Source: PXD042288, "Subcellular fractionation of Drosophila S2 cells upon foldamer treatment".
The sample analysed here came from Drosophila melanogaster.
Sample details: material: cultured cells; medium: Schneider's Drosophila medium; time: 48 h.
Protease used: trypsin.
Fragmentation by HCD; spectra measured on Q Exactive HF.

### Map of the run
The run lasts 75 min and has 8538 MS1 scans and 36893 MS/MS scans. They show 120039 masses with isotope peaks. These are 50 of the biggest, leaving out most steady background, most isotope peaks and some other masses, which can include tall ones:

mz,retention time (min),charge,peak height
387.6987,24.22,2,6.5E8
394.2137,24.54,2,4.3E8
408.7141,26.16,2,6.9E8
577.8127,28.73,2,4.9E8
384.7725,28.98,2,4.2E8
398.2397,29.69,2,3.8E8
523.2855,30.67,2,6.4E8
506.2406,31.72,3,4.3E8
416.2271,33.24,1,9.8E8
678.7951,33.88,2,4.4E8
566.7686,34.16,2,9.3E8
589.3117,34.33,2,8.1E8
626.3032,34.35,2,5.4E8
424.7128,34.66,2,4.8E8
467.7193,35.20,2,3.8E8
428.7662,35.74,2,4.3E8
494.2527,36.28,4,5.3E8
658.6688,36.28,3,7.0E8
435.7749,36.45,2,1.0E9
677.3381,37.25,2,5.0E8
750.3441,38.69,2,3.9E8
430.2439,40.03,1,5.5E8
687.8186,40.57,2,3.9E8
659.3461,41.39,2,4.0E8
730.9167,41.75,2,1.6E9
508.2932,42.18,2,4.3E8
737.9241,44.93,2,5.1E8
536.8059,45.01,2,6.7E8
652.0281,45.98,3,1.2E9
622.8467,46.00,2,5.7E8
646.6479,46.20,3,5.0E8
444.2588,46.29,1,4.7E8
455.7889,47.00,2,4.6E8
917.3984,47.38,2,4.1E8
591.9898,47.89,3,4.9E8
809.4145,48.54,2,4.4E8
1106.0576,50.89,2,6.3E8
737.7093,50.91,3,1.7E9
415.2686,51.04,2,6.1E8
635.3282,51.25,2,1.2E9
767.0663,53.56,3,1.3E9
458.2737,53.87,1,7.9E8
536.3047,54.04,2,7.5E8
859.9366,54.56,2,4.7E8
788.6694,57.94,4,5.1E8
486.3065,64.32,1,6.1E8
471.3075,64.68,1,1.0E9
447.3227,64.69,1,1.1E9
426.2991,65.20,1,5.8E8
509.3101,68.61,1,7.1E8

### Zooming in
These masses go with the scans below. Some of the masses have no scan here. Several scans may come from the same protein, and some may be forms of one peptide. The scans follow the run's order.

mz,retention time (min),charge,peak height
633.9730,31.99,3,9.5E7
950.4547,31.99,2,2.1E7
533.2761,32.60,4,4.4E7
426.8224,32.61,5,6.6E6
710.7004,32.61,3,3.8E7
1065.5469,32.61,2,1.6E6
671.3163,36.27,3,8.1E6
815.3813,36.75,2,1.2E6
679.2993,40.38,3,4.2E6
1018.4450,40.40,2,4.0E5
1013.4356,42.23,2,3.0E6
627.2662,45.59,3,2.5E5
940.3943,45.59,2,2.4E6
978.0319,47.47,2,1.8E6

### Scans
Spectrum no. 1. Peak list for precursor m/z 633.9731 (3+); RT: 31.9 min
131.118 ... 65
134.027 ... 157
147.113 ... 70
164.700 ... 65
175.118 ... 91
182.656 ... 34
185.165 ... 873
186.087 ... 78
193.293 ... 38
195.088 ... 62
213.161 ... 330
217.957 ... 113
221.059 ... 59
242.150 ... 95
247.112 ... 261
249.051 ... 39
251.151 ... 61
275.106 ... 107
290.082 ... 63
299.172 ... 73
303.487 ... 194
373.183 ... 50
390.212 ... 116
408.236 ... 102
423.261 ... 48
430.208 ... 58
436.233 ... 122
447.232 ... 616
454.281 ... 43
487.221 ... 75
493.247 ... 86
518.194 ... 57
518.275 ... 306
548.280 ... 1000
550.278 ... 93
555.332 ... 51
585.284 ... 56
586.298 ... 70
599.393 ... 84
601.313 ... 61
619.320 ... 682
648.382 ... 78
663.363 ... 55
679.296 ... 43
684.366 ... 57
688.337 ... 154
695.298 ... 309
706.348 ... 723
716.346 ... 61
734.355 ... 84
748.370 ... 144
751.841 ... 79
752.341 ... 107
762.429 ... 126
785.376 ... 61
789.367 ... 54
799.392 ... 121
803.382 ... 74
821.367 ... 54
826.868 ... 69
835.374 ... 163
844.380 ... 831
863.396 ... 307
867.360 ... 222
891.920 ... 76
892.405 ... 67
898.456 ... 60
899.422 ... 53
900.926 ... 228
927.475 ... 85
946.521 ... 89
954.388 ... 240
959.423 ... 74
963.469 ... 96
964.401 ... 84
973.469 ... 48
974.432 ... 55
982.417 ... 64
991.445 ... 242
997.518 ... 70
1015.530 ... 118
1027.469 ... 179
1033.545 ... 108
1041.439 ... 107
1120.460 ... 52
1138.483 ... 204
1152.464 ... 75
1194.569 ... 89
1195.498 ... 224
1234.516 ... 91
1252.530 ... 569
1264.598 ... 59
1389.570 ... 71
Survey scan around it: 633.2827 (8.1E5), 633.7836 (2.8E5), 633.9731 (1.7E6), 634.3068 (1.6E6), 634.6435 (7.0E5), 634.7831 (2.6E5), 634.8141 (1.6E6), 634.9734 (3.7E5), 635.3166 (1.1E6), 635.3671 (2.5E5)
Fragment matches: y1 175.12, y3 390.21, y4 447.23, y5 548.28, y6 619.32, y7 706.35, y8 867.36, y9 954.39, y10 1041.44, y11 1138.48, y12 1195.50, y13 1252.53, y14 1389.57, y14++ 695.30, y15++ 751.84, y17++ 844.38, y18++ 900.93, b2 213.16, b6 648.38, b8 762.43, b10 946.52, b11 1033.55, b12 1194.57, b18++ 863.40, y3-NH3 373.18, y4-NH3 430.21, y6-H2O 601.31, y7-H2O 688.34, y11-H2O 1120.46, y13-H2O 1234.52, y17-H2O++ 835.37, y18-H2O++ 891.92, y18-NH3++ 892.41, b11-H2O 1015.53, a2 185.17, internal GQ 186.09, internal HG 195.09, internal QL 242.15, internal LH 251.15, internal LGQ 299.17, internal GQLH 436.23, y15++ iso1 752.34
Best candidate: VLGQLHGGPSSC[+58.0055]SATGTNR
Confidence: fairly high
Lower-ranked matches: n/a
From: Protease 1 (P15636, Achromobacter lyticus), a common contaminant

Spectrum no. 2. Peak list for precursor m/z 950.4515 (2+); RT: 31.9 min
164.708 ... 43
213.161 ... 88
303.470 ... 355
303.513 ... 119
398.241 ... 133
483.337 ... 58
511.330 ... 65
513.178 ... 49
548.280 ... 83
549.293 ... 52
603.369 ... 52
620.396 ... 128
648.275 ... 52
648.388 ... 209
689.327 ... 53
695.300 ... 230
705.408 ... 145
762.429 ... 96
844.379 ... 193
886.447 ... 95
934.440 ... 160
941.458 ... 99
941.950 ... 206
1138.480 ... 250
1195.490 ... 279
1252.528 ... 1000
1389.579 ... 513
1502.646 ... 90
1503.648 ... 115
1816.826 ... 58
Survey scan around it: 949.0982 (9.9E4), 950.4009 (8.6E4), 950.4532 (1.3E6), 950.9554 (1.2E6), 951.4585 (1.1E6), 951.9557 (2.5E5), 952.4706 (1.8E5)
Same neutral mass as scan 1, at another charge and at about the same time. Shared peaks include that scan's b8, y5, y11, y12, y13, y14, y14++ and y17++.
Fragment matches: y5 548.28, y11 1138.48, y12 1195.49, y13 1252.53, y14 1389.58, y14++ 695.30, y17++ 844.38, b2 213.16, b4 398.24, b5 511.33, b6 648.39, b7 705.41, b8 762.43, y7-NH3 689.33, precursor-H2O++ 941.46, precursor-NH3++ 941.95
Best candidate: VLGQLHGGPSSC[+58.0055]SATGTNR
Confidence: fairly high
Lower-ranked matches: n/a
From: Protease 1 (P15636, Achromobacter lyticus), a common contaminant

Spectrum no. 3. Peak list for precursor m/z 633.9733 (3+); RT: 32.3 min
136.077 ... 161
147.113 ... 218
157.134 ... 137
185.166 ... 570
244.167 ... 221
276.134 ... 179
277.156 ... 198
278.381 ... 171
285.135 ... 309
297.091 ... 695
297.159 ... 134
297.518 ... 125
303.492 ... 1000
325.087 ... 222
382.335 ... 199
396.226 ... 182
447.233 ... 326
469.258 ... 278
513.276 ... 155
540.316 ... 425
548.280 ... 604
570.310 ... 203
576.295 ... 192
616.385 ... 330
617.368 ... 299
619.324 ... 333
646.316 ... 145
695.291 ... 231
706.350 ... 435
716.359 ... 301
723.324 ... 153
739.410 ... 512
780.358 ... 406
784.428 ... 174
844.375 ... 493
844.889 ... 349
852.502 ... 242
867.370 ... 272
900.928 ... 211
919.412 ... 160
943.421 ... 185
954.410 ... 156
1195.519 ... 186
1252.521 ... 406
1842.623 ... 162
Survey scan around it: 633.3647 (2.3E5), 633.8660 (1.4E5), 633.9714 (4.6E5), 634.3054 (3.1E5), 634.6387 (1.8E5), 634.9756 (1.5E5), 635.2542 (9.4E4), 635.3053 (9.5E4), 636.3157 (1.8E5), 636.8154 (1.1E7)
The same precursor as scan 1 and at about the same time. Recurring here: that scan's y7, y8, y9, y12, y13, y14++, y17++ and y18++.
Fragment matches: y4 447.23, y5 548.28, y6 619.32, y7 706.35, y8 867.37, y9 954.41, y12 1195.52, y13 1252.52, y14++ 695.29, y17++ 844.38, y18++ 900.93, a2 185.17
Best candidate: VLGQLHGGPSSC[+58.0055]SATGTNR
Confidence: fairly high
Lower-ranked matches: n/a
From: Protease 1 (P15636, Achromobacter lyticus), a common contaminant

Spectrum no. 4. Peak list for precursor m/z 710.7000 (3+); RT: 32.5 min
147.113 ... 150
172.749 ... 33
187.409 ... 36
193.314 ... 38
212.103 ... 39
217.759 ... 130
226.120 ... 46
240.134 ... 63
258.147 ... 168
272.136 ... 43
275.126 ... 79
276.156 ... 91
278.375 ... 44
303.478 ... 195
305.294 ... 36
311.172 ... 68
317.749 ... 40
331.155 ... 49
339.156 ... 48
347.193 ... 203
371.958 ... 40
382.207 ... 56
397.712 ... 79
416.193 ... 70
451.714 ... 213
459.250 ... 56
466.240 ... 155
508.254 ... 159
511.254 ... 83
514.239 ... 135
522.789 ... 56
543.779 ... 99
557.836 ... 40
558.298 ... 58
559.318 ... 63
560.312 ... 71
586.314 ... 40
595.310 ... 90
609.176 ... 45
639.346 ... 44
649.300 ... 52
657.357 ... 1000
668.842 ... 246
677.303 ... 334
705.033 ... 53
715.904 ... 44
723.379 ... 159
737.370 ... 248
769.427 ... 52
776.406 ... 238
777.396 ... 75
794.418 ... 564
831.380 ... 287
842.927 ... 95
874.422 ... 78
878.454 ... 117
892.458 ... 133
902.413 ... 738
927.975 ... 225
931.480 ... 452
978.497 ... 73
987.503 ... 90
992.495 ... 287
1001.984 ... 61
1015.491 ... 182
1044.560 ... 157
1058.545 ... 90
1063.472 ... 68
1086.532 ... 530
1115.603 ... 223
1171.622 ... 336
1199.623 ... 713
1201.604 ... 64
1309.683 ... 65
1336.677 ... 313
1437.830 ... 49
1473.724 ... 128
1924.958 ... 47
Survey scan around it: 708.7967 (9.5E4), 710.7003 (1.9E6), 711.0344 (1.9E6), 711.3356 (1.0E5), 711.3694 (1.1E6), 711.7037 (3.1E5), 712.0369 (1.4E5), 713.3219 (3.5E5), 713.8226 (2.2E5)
Fragment matches: y1 147.11, y2 276.16, y3 347.19, y5 560.31, y6 657.36, y7 794.42, y7++ 397.71, y8 931.48, y8++ 466.24, y9 1044.56, y9++ 522.79, y10 1115.60, y10++ 558.30, y18++ 987.50, b2 272.14, b4 514.24, b5 677.30, b5++ 339.16, b7 831.38, b7++ 416.19, b8 902.41, b8++ 451.71, b9 1015.49, b9++ 508.25, b10 1086.53, b10++ 543.78, b11 1199.62, b12 1336.68, b12++ 668.84, b13 1473.72, b13++ 737.37, b15++ 842.93, b16++ 892.46, b17++ 927.98, b18++ 992.50, y2-H2O 258.15, y6-H2O 639.35, y7-H2O 776.41, y7-NH3 777.40, y18-H2O++ 978.50, a8 874.42, a10 1058.55, a11 1171.62, precursor-NH3+++ 705.03, internal PN 212.10, internal PGA 226.12, internal HH 275.13, internal PNV 311.17, internal PNVA 382.21, internal AIHH 459.25, internal PNVAE 511.25
Best candidate: RDQNYPGAIAIHHPNVAEK
Confidence: high
Lower-ranked matches: n/a
From: Protease 1 (P15636, Achromobacter lyticus), a common contaminant

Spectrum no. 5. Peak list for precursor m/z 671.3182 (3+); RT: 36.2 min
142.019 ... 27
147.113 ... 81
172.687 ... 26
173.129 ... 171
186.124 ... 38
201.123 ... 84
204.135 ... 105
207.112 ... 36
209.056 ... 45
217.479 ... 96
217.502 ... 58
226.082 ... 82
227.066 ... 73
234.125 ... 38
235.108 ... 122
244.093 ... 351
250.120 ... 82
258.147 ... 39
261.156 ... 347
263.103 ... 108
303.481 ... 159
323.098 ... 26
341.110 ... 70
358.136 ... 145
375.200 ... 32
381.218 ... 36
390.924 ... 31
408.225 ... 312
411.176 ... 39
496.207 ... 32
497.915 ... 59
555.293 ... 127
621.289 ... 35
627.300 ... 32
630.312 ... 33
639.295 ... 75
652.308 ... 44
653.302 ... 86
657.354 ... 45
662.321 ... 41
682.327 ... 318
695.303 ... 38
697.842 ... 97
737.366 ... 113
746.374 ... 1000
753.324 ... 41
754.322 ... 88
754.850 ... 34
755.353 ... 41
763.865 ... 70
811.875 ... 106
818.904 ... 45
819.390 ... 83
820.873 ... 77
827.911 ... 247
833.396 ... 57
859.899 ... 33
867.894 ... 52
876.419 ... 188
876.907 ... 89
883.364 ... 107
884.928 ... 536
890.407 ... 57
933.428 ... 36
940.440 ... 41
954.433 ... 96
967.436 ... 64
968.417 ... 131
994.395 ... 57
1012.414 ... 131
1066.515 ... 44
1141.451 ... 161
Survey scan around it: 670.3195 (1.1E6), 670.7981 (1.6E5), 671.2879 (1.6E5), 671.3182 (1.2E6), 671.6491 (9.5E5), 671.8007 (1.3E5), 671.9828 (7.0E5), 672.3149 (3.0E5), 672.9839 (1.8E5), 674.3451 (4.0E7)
Fragment matches: y1 147.11, y6 695.30, y13++ 697.84, y14++ 746.37, y15++ 827.91, y16++ 884.93, b2 244.09, b3 358.14, b17++ 933.43, y14-H2O++ 737.37, y15-H2O++ 818.90, y15-NH3++ 819.39, y16-NH3++ 876.42, y17-NH3++ 940.44, b2-H2O 226.08, b2-NH3 227.07, b3-NH3 341.11
Best candidate: DQNYPGAIAIHHPNVAEK plus a potassium ion in place of a proton (+37.956 Da), site not determined
Confidence: low
Lower-ranked matches: n/a
From: Protease 1 (P15636, Achromobacter lyticus), a common contaminant, if the peptide is right

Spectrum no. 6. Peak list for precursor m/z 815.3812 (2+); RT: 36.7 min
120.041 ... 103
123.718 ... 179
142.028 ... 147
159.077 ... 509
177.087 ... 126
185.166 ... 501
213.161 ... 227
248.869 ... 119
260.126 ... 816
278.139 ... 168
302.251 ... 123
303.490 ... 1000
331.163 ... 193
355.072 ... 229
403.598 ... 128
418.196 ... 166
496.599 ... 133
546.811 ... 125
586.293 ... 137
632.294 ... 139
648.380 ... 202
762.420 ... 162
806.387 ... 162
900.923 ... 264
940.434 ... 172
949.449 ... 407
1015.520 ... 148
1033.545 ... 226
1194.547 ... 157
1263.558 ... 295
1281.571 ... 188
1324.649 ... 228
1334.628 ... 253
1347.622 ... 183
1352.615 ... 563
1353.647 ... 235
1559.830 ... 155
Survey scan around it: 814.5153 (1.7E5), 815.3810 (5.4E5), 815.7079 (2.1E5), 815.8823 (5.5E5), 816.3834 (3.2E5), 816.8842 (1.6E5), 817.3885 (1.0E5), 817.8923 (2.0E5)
Against scan 2, the neutral mass is about 270.14 Da lighter. Recurring here: scan 2's b2, b6 and b8. Moved by the same mass: scan 2's y5 to 278.14 (y3 here).
Fragment matches: y2 177.09, y3 278.14, b2 213.16, b6 648.38, b8 762.42, b11 1033.55, b12 1194.55, b13 1281.57, b14 1352.62, y2-H2O 159.08, y3-H2O 260.13, y4-H2O 331.16, y5-H2O 418.20, b11-H2O 1015.52, b13-H2O 1263.56, b13-H2O++ 632.29, b14-H2O 1334.63, a2 185.17, precursor-H2O++ 806.39
Best candidate: VLGQLHGGPSSC[+58.0055]SATGT
Confidence: fairly high
Lower-ranked matches: n/a
From: Protease 1 (P15636, Achromobacter lyticus), a common contaminant

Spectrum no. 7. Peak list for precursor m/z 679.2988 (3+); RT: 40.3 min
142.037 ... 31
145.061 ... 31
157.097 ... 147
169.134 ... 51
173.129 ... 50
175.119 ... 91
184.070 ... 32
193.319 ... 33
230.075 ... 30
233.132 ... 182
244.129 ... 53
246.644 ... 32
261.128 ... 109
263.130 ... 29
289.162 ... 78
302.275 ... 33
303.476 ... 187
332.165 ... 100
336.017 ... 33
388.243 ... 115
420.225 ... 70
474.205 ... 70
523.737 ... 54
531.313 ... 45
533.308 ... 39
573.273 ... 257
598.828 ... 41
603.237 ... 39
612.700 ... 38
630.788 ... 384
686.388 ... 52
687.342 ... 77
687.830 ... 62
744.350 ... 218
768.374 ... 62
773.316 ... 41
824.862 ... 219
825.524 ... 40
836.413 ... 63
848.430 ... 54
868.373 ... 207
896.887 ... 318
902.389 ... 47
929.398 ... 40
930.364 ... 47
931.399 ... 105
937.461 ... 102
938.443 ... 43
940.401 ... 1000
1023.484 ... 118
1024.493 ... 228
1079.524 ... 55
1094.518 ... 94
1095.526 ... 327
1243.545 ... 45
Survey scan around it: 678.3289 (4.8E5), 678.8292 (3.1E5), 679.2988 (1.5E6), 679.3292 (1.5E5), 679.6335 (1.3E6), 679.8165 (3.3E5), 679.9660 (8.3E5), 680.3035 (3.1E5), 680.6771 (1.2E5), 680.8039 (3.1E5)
Fragment matches: y1 175.12, y3 388.24, y8++ 474.21, y9++ 523.74, y10++ 573.27, y11++ 630.79, y13++ 744.35, y14++ 824.86, y15++ 868.37, y16++ 896.89, y17++ 940.40, b2 157.10, b3 244.13, b18++ 931.40, y7-H2O 768.37, y8-H2O 929.40, y11-NH3 1243.55, internal SG 145.06
Best candidate: GVSGSC[+58.0055]NIDVVC[+58.0055]PEGDGRR
Confidence: fairly high
Lower-ranked matches: n/a
From: Protease 1 (P15636, Achromobacter lyticus), a common contaminant

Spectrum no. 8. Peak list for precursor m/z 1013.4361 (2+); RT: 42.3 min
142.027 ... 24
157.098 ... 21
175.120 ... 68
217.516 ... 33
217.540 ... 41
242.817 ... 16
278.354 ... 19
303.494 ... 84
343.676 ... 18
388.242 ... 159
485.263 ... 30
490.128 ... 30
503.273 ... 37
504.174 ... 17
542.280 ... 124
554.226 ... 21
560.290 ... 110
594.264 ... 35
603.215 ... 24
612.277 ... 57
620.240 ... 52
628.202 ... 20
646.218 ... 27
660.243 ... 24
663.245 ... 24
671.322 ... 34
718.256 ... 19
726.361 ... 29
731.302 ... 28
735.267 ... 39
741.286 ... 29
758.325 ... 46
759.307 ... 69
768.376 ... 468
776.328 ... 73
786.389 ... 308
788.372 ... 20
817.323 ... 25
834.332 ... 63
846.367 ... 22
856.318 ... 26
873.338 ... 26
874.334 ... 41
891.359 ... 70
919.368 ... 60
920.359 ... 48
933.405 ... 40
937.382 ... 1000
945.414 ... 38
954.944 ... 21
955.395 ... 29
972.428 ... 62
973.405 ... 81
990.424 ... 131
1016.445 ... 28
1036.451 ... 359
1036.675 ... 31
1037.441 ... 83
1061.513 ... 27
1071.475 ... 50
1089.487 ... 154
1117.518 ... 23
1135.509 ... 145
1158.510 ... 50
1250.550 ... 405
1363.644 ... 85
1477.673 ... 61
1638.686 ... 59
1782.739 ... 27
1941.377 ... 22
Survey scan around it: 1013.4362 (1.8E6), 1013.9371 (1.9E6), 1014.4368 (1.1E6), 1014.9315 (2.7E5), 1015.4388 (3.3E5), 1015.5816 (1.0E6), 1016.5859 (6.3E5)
Fragment matches: y1 175.12, y3 388.24, y4 503.27, y5 560.29, y7 786.39, y8 937.38, y9 1036.45, y10 1135.51, y11 1250.55, y12 1363.64, y13 1477.67, y14 1638.69, y16 1782.74, b2 157.10, b7 663.25, b8 776.33, b9 891.36, b10 990.42, b11 1089.49, y4-H2O 485.26, y5-H2O 542.28, y6-H2O 671.32, y7-H2O 768.38, y8-H2O 919.37, y8-NH3 920.36, y10-H2O 1117.52, b7-NH3 646.22, b8-H2O 758.33, b8-NH3 759.31, b9-H2O 873.34, b9-NH3 874.33, b10-H2O 972.43, b10-NH3 973.41, b11-H2O 1071.48, internal PEGDGR 612.28
Best candidate: GVSGSC[+58.0055]NIDVVC[+47.9847]PEGDGRR
Confidence: low
Lower-ranked matches: n/a
From: Protease 1 (P15636, Achromobacter lyticus), a common contaminant, if the peptide is right

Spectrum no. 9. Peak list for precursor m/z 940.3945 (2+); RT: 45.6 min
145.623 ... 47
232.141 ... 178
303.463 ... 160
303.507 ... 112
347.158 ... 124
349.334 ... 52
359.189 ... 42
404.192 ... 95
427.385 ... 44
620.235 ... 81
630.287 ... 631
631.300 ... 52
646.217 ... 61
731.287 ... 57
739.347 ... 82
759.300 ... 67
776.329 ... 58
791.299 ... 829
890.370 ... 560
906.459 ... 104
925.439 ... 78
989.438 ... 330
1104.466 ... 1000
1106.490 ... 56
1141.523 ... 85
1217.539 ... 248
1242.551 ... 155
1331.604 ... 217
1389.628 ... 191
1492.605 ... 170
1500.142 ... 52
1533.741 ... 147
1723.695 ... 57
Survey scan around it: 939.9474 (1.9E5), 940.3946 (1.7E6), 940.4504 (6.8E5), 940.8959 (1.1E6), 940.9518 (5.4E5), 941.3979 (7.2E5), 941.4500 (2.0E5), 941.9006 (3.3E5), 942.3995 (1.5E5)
Fragment matches: y2 232.14, y4 404.19, y6 630.29, y7 791.30, y8 890.37, y9 989.44, y10 1104.47, y11 1217.54, y12 1331.60, y13 1492.61, y16 1723.70, b8 776.33, b7-NH3 646.22, b8-NH3 759.30
Best candidate: GVSGSC[+58.0055]NIDVVC[+58.0055]PEGDGR
Confidence: fairly high
Lower-ranked matches: n/a
From: Protease 1 (P15636, Achromobacter lyticus), a common contaminant

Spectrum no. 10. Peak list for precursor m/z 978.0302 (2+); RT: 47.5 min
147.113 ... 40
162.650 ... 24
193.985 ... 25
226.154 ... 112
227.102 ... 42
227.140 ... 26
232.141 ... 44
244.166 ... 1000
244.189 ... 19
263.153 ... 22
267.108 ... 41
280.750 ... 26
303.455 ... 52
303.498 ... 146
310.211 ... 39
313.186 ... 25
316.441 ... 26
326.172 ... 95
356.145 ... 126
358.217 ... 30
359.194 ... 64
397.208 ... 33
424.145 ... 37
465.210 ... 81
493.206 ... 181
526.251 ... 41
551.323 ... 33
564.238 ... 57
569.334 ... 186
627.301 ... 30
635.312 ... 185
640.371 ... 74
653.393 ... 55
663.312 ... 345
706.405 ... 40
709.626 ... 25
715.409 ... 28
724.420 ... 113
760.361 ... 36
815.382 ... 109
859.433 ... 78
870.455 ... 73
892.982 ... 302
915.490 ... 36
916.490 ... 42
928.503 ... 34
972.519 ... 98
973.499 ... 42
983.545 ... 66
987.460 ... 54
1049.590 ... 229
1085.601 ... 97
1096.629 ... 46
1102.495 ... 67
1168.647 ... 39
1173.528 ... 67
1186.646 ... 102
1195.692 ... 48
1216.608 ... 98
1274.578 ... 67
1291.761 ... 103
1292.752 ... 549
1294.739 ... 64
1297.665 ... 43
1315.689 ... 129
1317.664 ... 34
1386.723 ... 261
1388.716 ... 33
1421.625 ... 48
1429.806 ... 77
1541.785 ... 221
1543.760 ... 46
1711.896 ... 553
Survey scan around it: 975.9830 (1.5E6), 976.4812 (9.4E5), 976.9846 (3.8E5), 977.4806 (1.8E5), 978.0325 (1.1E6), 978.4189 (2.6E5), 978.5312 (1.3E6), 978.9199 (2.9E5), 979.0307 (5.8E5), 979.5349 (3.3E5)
Fragment matches: -
Best candidate: unknown
Several fragments fit a peptide of similar m/z: EADAM[+15.9949]FTADTAPNWADGR [z=2] - y2 232.14, y7 815.38, y9 987.46, y10 1102.50, y11 1173.53, y12 1274.58

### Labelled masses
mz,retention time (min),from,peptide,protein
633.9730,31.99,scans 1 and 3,VLGQLHGGPSSC[+58.0055]SATGTNR,"Protease 1 (P15636) of Achromobacter lyticus, a contaminant"
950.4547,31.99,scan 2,VLGQLHGGPSSC[+58.0055]SATGTNR,"Protease 1 (P15636) of Achromobacter lyticus, a contaminant"
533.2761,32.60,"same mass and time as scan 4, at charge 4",RDQNYPGAIAIHHPNVAEK,"Protease 1 (P15636) of Achromobacter lyticus, a contaminant"
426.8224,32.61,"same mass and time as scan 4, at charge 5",RDQNYPGAIAIHHPNVAEK,"Protease 1 (P15636) of Achromobacter lyticus, a contaminant"
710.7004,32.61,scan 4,RDQNYPGAIAIHHPNVAEK,"Protease 1 (P15636) of Achromobacter lyticus, a contaminant"
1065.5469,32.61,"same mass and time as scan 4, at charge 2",RDQNYPGAIAIHHPNVAEK,"Protease 1 (P15636) of Achromobacter lyticus, a contaminant"
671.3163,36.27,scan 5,"DQNYPGAIAIHHPNVAEK, carrying a potassium ion in place of a proton (+37.956 Da) at an undetermined site (only a guess)","Protease 1 (P15636) of Achromobacter lyticus, a contaminant, if the peptide is right"
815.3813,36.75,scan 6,VLGQLHGGPSSC[+58.0055]SATGT,"Protease 1 (P15636) of Achromobacter lyticus, a contaminant"
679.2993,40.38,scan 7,GVSGSC[+58.0055]NIDVVC[+58.0055]PEGDGRR,"Protease 1 (P15636) of Achromobacter lyticus, a contaminant"
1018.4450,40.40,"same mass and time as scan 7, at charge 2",GVSGSC[+58.0055]NIDVVC[+58.0055]PEGDGRR,"Protease 1 (P15636) of Achromobacter lyticus, a contaminant"
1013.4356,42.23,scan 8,GVSGSC[+58.0055]NIDVVC[+47.9847]PEGDGRR (only a guess),"Protease 1 (P15636) of Achromobacter lyticus, a contaminant, if the peptide is right"
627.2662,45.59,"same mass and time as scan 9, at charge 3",GVSGSC[+58.0055]NIDVVC[+58.0055]PEGDGR,"Protease 1 (P15636) of Achromobacter lyticus, a contaminant"
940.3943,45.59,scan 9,GVSGSC[+58.0055]NIDVVC[+58.0055]PEGDGR,"Protease 1 (P15636) of Achromobacter lyticus, a contaminant"
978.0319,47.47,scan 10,no label,-

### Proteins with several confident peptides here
- Scans 1, 2, 3, 4, 6, 7 and 9: 5 peptides of Protease 1 (P15636, Achromobacter lyticus), a common contaminant. These scans cover residues 206-224, 342-360 and 410-428 of its 653 residues. Scans 5 and 8 may belong here too.